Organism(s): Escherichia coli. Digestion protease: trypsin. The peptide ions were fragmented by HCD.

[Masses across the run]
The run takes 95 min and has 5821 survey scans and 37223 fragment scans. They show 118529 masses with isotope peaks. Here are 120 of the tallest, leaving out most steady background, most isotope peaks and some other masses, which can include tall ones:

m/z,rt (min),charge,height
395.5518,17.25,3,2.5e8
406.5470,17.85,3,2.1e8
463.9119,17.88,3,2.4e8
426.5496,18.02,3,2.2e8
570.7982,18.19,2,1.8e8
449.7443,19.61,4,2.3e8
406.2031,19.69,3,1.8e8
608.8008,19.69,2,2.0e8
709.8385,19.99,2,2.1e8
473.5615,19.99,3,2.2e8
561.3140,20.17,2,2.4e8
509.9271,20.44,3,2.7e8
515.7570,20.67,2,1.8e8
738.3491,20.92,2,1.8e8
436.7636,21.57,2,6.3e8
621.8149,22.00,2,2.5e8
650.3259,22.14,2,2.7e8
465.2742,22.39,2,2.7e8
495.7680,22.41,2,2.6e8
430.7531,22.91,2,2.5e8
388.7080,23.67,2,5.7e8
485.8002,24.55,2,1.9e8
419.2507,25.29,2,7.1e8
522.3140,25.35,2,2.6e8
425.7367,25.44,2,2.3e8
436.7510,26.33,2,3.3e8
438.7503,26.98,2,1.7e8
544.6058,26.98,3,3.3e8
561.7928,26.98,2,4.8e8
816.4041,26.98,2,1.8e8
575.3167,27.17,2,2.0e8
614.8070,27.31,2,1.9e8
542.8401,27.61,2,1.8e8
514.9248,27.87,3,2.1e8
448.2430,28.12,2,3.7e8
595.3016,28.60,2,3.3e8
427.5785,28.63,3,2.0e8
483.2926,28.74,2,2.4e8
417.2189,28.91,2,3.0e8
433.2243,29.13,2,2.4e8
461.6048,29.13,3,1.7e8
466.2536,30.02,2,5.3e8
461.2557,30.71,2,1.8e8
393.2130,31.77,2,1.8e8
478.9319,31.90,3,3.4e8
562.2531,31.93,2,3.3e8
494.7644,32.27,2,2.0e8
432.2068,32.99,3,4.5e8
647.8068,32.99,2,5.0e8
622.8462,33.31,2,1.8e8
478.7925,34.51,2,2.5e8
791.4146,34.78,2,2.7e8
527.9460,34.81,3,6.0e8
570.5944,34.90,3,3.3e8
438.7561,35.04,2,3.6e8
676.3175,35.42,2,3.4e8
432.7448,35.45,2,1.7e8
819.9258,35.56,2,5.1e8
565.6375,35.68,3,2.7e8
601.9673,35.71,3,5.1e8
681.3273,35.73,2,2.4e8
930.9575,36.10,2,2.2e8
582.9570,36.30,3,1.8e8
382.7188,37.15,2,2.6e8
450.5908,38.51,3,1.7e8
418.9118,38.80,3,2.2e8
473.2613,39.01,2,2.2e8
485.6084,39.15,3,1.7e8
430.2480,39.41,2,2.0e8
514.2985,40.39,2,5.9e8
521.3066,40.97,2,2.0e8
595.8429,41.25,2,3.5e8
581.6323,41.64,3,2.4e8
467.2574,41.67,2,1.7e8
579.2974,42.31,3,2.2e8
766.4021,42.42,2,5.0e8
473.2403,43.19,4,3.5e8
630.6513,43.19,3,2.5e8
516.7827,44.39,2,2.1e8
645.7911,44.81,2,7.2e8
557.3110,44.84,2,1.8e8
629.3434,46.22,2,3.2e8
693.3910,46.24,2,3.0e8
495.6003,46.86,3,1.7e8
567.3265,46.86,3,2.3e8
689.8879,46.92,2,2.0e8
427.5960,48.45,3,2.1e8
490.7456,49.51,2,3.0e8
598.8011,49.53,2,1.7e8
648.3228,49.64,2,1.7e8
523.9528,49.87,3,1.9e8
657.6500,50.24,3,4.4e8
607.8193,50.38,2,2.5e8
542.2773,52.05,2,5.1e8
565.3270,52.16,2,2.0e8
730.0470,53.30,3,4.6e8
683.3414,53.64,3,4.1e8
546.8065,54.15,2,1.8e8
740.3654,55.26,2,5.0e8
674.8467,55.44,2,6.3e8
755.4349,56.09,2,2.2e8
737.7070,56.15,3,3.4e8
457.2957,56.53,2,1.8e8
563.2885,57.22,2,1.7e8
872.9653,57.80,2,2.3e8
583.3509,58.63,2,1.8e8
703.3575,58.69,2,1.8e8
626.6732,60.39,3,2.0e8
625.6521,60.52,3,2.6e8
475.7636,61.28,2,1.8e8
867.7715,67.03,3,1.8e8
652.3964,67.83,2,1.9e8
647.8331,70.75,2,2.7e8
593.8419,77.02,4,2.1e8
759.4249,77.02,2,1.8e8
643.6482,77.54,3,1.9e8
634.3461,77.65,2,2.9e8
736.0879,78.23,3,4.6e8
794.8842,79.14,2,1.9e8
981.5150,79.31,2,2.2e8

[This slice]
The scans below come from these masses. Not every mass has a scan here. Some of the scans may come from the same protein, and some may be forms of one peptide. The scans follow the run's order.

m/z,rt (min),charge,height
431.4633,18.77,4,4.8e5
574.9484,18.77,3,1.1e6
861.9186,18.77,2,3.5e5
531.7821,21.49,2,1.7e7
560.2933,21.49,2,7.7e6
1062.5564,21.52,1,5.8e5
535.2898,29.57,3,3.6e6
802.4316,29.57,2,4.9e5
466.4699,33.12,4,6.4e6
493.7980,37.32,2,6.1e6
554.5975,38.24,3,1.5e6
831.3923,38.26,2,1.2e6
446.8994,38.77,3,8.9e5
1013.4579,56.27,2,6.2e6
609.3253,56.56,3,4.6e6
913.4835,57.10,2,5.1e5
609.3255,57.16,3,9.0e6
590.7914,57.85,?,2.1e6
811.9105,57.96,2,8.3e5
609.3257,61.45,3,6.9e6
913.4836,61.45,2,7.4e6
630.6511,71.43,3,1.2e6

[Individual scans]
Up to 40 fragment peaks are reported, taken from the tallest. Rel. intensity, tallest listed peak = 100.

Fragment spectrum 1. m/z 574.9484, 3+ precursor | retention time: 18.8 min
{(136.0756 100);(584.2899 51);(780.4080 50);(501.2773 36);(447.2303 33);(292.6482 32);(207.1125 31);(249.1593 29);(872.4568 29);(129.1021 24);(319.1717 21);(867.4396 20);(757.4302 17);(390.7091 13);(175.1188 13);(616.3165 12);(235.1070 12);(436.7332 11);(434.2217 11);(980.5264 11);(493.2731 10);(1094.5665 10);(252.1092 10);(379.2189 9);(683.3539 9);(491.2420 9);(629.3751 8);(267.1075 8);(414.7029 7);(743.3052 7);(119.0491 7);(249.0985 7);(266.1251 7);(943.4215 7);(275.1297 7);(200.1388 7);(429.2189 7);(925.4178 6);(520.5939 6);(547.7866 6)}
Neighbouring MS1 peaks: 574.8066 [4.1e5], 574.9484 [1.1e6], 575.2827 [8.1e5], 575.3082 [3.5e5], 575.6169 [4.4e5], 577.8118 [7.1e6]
Possible identities:
#1 YAQEHNLSPVHQSGR, 0.99
From: Xylose isomerase (xylA, Q7A9X4)
Fragment assignments: {"175.1188": "y1", "319.1717": "y3", "447.2303": "y4", "584.2899": "y5", "292.6482": "y5^2", "683.3539": "y6", "780.4080": "y7", "390.7091": "y7^2", "867.4396": "y8", "434.2217": "y8^2", "980.5264": "y9", "1094.5665": "y10", "547.7866": "y10^2", "616.3165": "y11^2", "520.5939": "y14^3", "235.1070": "b2", "743.3052": "b6", "943.4215": "b8", "429.2189": "y4-H2O", "925.4178": "b8-H2O", "207.1125": "a2", "249.0985": "int(EH-H2O)", "252.1092": "int(HN)", "266.1251": "int(HQ)", "267.1075": "int(EH)", "136.0756": "imm. Y"}

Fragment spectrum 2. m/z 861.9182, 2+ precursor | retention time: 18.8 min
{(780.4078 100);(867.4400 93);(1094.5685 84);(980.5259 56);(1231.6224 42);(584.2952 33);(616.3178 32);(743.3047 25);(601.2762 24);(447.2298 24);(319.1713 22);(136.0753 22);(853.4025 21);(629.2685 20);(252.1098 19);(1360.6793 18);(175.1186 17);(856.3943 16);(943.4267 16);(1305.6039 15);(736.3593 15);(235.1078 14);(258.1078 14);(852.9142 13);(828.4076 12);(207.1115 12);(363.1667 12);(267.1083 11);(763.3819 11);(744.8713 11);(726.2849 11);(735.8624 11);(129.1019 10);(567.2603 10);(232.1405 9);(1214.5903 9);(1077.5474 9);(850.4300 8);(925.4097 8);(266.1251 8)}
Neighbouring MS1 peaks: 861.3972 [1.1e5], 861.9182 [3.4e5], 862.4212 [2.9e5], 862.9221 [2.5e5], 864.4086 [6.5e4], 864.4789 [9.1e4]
The same neutral mass as scan 1, at another charge and at about the same time. Shared peaks include scan 1's y3, y4, y5, y7, y8, y9, y10 and y11^2.
Possible identities:
#1 YAQEHNLSPVHQSGR, 0.99
From: Xylose isomerase (xylA, Q7A9X4)
Fragment assignments: {"175.1186": "y1", "232.1405": "y2", "319.1713": "y3", "447.2298": "y4", "584.2952": "y5", "780.4078": "y7", "867.4400": "y8", "980.5259": "y9", "1094.5685": "y10", "1231.6224": "y11", "616.3178": "y11^2", "1360.6793": "y12", "744.8713": "y13^2", "235.1078": "b2", "363.1667": "b3", "629.2685": "b5", "743.3047": "b6", "856.3943": "b7", "943.4267": "b8", "567.2603": "y5-NH3", "763.3819": "y7-NH3", "1077.5474": "y10-NH3", "1214.5903": "y11-NH3", "735.8624": "y13-H2O^2", "736.3593": "y13-NH3^2", "726.2849": "b6-NH3", "925.4097": "b8-H2O", "207.1115": "a2", "601.2762": "a5", "852.9142": "precursor-H2O^2", "853.4025": "precursor-NH3^2", "252.1098": "int(HN)", "258.1078": "int(QE)", "266.1251": "int(HQ)", "267.1083": "int(EH)", "136.0753": "imm. Y"}

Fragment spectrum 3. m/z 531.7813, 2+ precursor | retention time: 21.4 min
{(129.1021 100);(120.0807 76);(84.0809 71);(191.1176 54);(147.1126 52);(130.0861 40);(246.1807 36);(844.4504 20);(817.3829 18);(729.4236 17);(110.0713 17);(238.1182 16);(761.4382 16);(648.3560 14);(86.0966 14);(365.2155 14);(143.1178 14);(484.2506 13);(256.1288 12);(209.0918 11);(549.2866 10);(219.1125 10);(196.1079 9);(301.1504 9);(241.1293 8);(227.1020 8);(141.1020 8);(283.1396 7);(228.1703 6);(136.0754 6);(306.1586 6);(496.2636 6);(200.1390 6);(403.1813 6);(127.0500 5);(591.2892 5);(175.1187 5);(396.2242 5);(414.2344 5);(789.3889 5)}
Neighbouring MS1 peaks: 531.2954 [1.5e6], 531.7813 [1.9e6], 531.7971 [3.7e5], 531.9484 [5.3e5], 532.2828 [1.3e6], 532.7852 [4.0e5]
Possible identities:
#1 AFDTRPEVK, 0.99
From: NAD(P) transhydrogenase subunit alpha (pntA, P07001)
Fragment assignments: {"147.1126": "y1", "246.1807": "y2", "729.4236": "y6", "365.2155": "y6^2", "844.4504": "y7", "496.2636": "y8^2", "219.1125": "b2", "591.2892": "b5", "817.3829": "b7", "129.1021": "y1-H2O", "130.0861": "y1-NH3", "228.1703": "y2-H2O", "191.1176": "a2", "789.3889": "a7", "209.0918": "int(PE-H2O)", "227.1020": "int(PE)", "484.2506": "int(TRPE)", "84.0809": "imm. K-NH3", "120.0807": "imm. F"}

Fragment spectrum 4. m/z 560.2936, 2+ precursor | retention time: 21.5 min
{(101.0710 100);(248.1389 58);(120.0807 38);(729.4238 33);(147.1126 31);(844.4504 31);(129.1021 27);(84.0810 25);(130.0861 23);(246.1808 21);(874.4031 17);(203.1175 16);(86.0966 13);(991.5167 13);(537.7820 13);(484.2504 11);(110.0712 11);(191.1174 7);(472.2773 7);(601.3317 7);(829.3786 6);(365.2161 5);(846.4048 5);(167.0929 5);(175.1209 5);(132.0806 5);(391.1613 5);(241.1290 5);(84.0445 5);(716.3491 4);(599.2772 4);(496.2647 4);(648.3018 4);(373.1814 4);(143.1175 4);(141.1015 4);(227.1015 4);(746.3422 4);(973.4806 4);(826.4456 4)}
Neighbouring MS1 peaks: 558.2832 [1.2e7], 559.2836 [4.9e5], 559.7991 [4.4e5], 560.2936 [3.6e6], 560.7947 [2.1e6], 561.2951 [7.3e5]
Compared with scan 3, this peptide measures about 57.02 Da heavier. Recurring here: scan 3's y1, y2, y6, y6^2, y7 and y8^2. Shifted by that mass: scan 3's b5 to 648.3018, b7 to 874.4031.
Possible identities:
#1 (+57.02)-AFDTRPEVK, 0.90
From: NAD(P) transhydrogenase subunit alpha (pntA, P07001)
Fragment assignments: {"147.1126": "y1", "246.1808": "y2", "472.2773": "y4", "729.4238": "y6", "365.2161": "y6^2", "844.4504": "y7", "991.5167": "y8", "496.2647": "y8^2", "391.1613": "b3", "648.3018": "b5", "373.1814": "b6^2", "874.4031": "b7", "973.4806": "b8", "129.1021": "y1-H2O", "130.0861": "y1-NH3", "826.4456": "y7-H2O", "101.0710": "a1", "248.1389": "a2", "846.4048": "a7", "227.1015": "int(PE)", "484.2504": "int(TRPE)", "84.0445": "imm. E-H2O", "84.0810": "imm. K-NH3", "120.0807": "imm. F"}

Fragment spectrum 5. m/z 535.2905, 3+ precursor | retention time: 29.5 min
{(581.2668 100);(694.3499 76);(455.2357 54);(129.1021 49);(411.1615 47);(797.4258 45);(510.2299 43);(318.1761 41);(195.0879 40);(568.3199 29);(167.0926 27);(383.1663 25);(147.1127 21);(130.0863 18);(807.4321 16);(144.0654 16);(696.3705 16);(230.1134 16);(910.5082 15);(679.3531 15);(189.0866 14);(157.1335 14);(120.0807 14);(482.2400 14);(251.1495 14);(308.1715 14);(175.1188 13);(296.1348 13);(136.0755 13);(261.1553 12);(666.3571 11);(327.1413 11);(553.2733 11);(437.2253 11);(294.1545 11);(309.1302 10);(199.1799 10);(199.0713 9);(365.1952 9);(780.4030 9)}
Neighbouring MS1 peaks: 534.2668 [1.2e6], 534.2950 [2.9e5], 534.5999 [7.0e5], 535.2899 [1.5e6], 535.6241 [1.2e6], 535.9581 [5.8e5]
Possible identities:
#1 DTGHVAIITQLHGNK, 0.99
From: Bifunctional glutathionylspermidine synthetase/amidase (gss, P0AES0)
Fragment assignments: {"147.1127": "y1", "261.1553": "y2", "318.1761": "y3", "455.2357": "y4", "568.3199": "y5", "797.4258": "y7", "910.5082": "y8", "411.1615": "b4", "510.2299": "b5", "581.2668": "b6", "694.3499": "b7", "807.4321": "b8", "129.1021": "y1-H2O", "130.0863": "y1-NH3", "437.2253": "y4-H2O", "679.3531": "y6-NH3", "780.4030": "y7-NH3", "199.0713": "b2-H2O", "189.0866": "a2", "383.1663": "a4", "553.2733": "a6", "666.3571": "a7", "167.0926": "int(GH-CO)", "195.0879": "int(GH)", "230.1134": "int(TQ)", "251.1495": "int(LH)", "294.1545": "int(GHV)", "296.1348": "int(TGH)", "308.1715": "int(HVA)", "309.1302": "int(HGN)", "365.1952": "int(GHVA)"}

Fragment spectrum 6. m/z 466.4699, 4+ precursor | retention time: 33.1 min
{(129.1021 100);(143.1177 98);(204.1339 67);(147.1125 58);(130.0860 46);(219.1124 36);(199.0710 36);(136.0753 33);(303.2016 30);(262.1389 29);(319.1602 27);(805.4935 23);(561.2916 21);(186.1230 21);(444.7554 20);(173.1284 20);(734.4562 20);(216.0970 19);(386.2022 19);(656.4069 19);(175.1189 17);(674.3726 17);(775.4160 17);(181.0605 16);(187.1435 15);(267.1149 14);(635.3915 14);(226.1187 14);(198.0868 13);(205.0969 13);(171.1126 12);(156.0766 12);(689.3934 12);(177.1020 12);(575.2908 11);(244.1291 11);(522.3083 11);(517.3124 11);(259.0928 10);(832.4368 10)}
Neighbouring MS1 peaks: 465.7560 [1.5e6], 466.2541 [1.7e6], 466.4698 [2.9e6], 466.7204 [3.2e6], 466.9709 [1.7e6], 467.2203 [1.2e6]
Possible identities: no peptide assigned

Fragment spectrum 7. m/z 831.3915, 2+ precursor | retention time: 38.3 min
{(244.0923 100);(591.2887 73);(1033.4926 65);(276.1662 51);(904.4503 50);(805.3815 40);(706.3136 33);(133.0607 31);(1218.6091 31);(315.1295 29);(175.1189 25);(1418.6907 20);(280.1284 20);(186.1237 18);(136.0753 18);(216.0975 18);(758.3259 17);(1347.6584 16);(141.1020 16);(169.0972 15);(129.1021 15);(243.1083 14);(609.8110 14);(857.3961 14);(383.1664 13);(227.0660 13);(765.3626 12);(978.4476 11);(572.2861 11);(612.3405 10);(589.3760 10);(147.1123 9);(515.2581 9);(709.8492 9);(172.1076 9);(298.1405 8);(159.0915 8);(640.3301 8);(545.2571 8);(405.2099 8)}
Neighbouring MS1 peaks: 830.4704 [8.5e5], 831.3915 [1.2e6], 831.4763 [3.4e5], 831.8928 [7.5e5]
Possible identities:
#1 DQAEK(+57.02)EVVDWETR, 0.90
From: UPF0337 protein YjbJ (yjbJ, P68207)
Fragment assignments: {"175.1189": "y1", "276.1662": "y2", "405.2099": "y3", "591.2887": "y4", "706.3136": "y5", "805.3815": "y6", "904.4503": "y7", "1033.4926": "y8", "1218.6091": "y9", "609.8110": "y9^2", "1347.6584": "y10", "1418.6907": "y11", "709.8492": "y11^2", "244.0923": "b2", "315.1295": "b3", "758.3259": "b6", "857.3961": "b7", "765.3626": "y12-NH3^2", "227.0660": "b2-NH3", "216.0975": "a2", "159.0915": "imm. W"}

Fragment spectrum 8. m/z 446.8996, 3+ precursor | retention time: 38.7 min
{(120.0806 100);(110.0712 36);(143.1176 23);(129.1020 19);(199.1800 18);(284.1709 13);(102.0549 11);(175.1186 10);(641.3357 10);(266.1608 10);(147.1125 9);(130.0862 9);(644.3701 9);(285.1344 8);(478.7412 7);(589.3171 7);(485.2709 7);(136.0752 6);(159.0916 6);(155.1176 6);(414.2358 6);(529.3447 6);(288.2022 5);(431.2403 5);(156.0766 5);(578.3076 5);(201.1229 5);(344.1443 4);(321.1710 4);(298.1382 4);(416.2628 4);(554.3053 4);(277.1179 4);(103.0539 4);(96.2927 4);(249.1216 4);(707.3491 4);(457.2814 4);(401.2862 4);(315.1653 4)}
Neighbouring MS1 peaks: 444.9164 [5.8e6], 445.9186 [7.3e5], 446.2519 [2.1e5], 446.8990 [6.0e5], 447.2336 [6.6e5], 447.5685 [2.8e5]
Possible identities:
#1 KADVAFEFFHK, 0.99
From: Xylose isomerase (xylA, Q7A9X4)
Fragment assignments: {"147.1125": "y1", "284.1709": "y2", "431.2403": "y3", "578.3076": "y4", "707.3491": "y5", "315.1653": "b3", "414.2358": "b4", "485.2709": "b5", "129.1020": "y1-H2O", "130.0862": "y1-NH3", "266.1608": "y2-H2O", "298.1382": "b3-NH3", "249.1216": "int(FE-CO)", "277.1179": "int(FE)", "285.1344": "int(FH)", "102.0549": "imm. E", "110.0712": "imm. H", "120.0806": "imm. F"}

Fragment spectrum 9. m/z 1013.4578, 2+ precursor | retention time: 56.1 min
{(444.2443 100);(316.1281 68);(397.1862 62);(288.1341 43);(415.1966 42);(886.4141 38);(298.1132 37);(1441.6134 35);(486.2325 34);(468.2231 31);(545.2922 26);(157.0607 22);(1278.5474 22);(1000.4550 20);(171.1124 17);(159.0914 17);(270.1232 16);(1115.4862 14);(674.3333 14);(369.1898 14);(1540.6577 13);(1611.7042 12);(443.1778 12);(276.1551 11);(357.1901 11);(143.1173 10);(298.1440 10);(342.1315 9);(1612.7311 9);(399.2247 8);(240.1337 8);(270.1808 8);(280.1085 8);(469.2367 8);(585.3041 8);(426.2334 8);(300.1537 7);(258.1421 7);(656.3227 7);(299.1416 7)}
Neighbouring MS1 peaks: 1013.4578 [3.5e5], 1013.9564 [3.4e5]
Possible identities:
#1 EWVAVYYDNPDETPAEK, 0.99
From: DNA gyrase inhibitor (sbmC, P33012)
Fragment assignments: {"276.1551": "y2", "444.2443": "y4", "545.2922": "y5", "674.3333": "y6", "886.4141": "y8", "1000.4550": "y9", "1115.4862": "y10", "1278.5474": "y11", "1441.6134": "y12", "1611.7042": "y14", "316.1281": "b2", "415.1966": "b3", "486.2325": "b4", "585.3041": "b5", "258.1421": "y2-H2O", "426.2334": "y4-H2O", "656.3227": "y6-H2O", "397.1862": "b3-H2O", "468.2231": "b4-H2O", "288.1341": "a2", "143.1173": "int(VA-CO)", "171.1124": "int(VA)", "270.1808": "int(VAV)", "342.1315": "int(PDE)", "357.1901": "int(WVA)", "443.1778": "int(PDET)", "159.0914": "imm. W"}

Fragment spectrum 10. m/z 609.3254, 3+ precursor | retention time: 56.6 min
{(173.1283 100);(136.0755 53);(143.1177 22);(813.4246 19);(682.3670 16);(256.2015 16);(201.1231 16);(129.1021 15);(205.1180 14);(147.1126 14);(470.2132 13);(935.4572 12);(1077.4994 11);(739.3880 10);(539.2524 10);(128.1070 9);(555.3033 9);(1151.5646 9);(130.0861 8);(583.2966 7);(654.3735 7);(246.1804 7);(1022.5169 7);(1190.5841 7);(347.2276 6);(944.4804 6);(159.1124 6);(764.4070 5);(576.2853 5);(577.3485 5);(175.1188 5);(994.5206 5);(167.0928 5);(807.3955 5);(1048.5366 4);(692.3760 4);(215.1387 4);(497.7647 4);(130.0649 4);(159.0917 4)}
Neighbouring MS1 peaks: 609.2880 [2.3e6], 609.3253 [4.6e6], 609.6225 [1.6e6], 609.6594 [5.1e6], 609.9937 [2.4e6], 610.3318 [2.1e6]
Possible identities:
#1 TVAGFH(+57.02)LVGPWEQTVK, 0.30
From: DNA gyrase inhibitor (sbmC, P33012), if the peptide is right
Fragment assignments: {"147.1126": "y1", "246.1804": "y2", "347.2276": "y3", "944.4804": "y8", "813.4246": "y14^2", "201.1231": "b2", "129.1021": "y1-H2O", "130.0861": "y1-NH3", "173.1283": "a2", "470.2132": "int(AGFH(+57.02))", "159.0917": "imm. W"}

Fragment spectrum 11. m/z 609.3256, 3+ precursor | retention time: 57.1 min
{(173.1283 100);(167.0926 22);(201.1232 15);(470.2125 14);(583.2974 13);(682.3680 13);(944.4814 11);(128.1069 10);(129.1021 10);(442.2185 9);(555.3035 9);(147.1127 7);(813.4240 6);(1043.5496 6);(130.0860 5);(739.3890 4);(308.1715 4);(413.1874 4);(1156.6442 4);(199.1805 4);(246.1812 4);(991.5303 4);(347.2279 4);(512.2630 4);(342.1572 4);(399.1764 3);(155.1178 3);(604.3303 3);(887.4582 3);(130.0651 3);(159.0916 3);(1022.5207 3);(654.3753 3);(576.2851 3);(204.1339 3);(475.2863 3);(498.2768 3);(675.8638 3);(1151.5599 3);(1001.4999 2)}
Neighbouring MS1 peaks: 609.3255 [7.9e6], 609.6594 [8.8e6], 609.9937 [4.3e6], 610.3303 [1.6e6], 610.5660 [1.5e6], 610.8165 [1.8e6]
Possible identities:
#1 TVAGFH(+57.02)LVGPWEQTVK, 0.90
From: DNA gyrase inhibitor (sbmC, P33012)
Fragment assignments: {"147.1127": "y1", "246.1812": "y2", "347.2279": "y3", "475.2863": "y4", "604.3303": "y5", "887.4582": "y7", "944.4814": "y8", "1043.5496": "y9", "1156.6442": "y10", "675.8638": "y11^2", "813.4240": "y14^2", "201.1232": "b2", "129.1021": "y1-H2O", "130.0860": "y1-NH3", "173.1283": "a2", "308.1715": "int(H(+57.02)L)", "342.1572": "int(FH(+57.02))", "399.1764": "int(GFH(+57.02))", "470.2125": "int(AGFH(+57.02))", "512.2630": "int(GFH(+57.02)L)", "159.0916": "imm. W"}

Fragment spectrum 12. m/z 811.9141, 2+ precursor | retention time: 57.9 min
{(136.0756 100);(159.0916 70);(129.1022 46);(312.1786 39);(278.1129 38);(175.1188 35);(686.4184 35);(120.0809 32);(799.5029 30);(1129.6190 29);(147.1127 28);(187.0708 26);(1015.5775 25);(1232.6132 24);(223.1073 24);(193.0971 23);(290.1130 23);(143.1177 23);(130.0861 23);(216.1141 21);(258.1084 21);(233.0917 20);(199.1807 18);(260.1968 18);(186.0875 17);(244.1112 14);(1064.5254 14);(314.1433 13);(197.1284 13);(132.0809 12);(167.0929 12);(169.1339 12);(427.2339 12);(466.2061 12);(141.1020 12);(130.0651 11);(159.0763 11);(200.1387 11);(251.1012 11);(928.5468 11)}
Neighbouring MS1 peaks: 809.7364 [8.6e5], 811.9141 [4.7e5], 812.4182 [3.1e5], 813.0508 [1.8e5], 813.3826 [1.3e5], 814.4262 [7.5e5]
Possible identities:
#1 YSGWNSELGQQILK, 0.99
From: Xylose isomerase (xylA, Q7A9X4)
Fragment assignments: {"147.1127": "y1", "260.1968": "y2", "686.4184": "y6", "799.5029": "y7", "928.5468": "y8", "1015.5775": "y9", "1129.6190": "y10", "251.1012": "b2", "129.1022": "y1-H2O", "130.0861": "y1-NH3", "233.0917": "b2-H2O", "290.1130": "b3-H2O", "223.1073": "a2", "186.0875": "int(GQ)", "314.1433": "int(GQQ)", "136.0756": "imm. Y", "159.0916": "imm. W"}

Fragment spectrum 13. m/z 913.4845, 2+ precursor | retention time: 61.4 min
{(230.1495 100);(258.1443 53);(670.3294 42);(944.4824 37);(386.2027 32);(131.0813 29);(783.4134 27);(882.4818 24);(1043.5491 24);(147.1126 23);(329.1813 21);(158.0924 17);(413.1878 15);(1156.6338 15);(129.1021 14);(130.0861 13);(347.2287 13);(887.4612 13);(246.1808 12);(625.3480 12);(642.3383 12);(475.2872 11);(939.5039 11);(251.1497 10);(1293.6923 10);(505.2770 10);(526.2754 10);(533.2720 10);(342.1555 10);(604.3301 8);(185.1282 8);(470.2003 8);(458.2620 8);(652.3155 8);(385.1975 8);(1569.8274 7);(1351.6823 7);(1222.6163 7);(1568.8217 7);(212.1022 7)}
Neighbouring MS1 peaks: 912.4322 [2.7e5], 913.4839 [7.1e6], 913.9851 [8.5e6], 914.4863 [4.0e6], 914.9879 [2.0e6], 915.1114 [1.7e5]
The same neutral mass as scan 11, in a different charge state, but 4 min later. A modification may sit on another residue here, which would move the fragments between the two sites. Shared peaks include scan 11's y2, y3, y4, y5, y7, y8, y9 and y10.
Possible identities:
#1 (+57.02)-TVAGFHLVGPWEQTVK, 0.75
From: DNA gyrase inhibitor (sbmC, P33012), if the peptide is right
Fragment assignments: {"147.1126": "y1", "246.1808": "y2", "347.2287": "y3", "475.2872": "y4", "604.3301": "y5", "887.4612": "y7", "944.4824": "y8", "1043.5491": "y9", "1156.6338": "y10", "1293.6923": "y11", "1568.8217": "y14", "258.1443": "b2", "329.1813": "b3", "386.2027": "b4", "533.2720": "b5", "670.3294": "b6", "783.4134": "b7", "882.4818": "b8", "939.5039": "b9", "1351.6823": "b12", "129.1021": "y1-H2O", "130.0861": "y1-NH3", "458.2620": "y4-NH3", "652.3155": "b6-H2O", "131.0813": "a1", "230.1495": "a2", "505.2770": "a5", "642.3383": "a6", "251.1497": "int(HL)", "342.1555": "int(GFH)", "470.2003": "int(GPWE)", "1569.8274": "y14 13C"}

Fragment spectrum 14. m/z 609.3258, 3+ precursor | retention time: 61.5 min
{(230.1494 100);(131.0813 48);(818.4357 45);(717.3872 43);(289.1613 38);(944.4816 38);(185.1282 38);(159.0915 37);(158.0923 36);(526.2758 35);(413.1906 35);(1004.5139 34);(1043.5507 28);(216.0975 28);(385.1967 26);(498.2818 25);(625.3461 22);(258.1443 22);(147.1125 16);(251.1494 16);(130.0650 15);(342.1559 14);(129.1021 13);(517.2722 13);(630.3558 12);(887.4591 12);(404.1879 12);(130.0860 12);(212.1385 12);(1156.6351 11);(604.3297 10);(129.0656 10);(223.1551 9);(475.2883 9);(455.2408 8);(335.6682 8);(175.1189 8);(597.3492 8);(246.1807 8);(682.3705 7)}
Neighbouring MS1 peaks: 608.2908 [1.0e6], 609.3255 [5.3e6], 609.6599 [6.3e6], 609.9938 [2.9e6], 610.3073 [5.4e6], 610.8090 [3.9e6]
Same precursor as scan 11, but 4 min later. A modification may sit on another residue here, which would move the fragments between the two sites. The peaks in common include scan 11's y1, y2, y4, y5, y7, y8, y9 and y10.
Possible identities:
#1 (+57.02)-TVAGFHLVGPWEQTVK, 0.70
From: DNA gyrase inhibitor (sbmC, P33012), if the peptide is right
Fragment assignments: {"147.1125": "y1", "246.1807": "y2", "475.2883": "y4", "604.3297": "y5", "887.4591": "y7", "944.4816": "y8", "1043.5507": "y9", "1156.6351": "y10", "258.1443": "b2", "335.6682": "b6^2", "129.1021": "y1-H2O", "130.0860": "y1-NH3", "131.0813": "a1", "230.1494": "a2", "342.1559": "int(GFH)", "413.1906": "int(AGFH)", "455.2408": "int(GFHL)", "159.0915": "imm. W"}

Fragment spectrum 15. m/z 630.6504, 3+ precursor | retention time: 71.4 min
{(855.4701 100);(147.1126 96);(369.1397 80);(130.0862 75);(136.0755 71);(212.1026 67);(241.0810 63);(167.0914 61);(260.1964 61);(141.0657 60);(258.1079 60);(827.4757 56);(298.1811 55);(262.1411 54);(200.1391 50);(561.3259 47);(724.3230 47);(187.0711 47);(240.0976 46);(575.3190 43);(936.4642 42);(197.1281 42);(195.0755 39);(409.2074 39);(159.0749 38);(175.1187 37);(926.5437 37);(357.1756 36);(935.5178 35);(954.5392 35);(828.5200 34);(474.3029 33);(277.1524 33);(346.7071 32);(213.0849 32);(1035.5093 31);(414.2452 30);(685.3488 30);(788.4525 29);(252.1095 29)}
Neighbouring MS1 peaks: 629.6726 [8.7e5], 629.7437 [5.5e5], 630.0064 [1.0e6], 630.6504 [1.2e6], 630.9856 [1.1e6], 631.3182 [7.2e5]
Possible identities:
#1 QEQLENLVNHYLFDK, 0.99
From: Xylose isomerase (xylA, Q7A9X4)
Fragment assignments: {"147.1126": "y1", "262.1411": "y2", "409.2074": "y3", "685.3488": "y5", "936.4642": "y7", "1035.5093": "y8", "258.1079": "b2", "130.0862": "y1-NH3", "240.0976": "b2-H2O", "241.0810": "b2-NH3", "369.1397": "b3-NH3", "724.3230": "b6-H2O", "357.1756": "int(LEN)", "136.0755": "imm. Y"}

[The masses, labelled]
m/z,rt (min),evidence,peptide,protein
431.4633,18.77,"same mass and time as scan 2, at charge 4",YAQEHNLSPVHQSGR,xylA
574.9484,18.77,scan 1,YAQEHNLSPVHQSGR,xylA
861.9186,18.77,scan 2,YAQEHNLSPVHQSGR,xylA
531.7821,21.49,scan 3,AFDTRPEVK,pntA
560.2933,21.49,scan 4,(+57.02)-AFDTRPEVK,pntA
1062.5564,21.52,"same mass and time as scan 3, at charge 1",AFDTRPEVK,pntA
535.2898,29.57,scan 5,DTGHVAIITQLHGNK,gss
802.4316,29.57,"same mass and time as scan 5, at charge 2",DTGHVAIITQLHGNK,gss
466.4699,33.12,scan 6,unassigned,-
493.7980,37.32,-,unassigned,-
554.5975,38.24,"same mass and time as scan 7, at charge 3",DQAEK(+57.02)EVVDWETR,yjbJ
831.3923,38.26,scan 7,DQAEK(+57.02)EVVDWETR,yjbJ
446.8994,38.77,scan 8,KADVAFEFFHK,xylA
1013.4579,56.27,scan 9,EWVAVYYDNPDETPAEK,sbmC
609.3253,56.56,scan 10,TVAGFH(+57.02)LVGPWEQTVK (only a guess),"sbmC, if the peptide is right"
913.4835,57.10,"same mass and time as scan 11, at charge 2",TVAGFH(+57.02)LVGPWEQTVK,sbmC
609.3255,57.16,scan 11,TVAGFH(+57.02)LVGPWEQTVK,sbmC
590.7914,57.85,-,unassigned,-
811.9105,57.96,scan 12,YSGWNSELGQQILK,xylA
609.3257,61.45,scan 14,(+57.02)-TVAGFHLVGPWEQTVK (uncertain),"sbmC, if the peptide is right"
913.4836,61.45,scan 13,(+57.02)-TVAGFHLVGPWEQTVK (uncertain),"sbmC, if the peptide is right"
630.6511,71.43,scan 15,QEQLENLVNHYLFDK,xylA

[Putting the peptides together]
- Scans 1, 2, 8, 12 and 15: 4 peptides of Xylose isomerase (xylA, Q7A9X4). These scans cover residues 82-92, 387-400 and 411-440 of its 440 residues.
- Scans 9 and 11: 2 peptides of DNA gyrase inhibitor (sbmC, P33012). These scans cover residues 12-27 and 46-62 of its 157 residues. Scans 10, 13 and 14 may belong here too.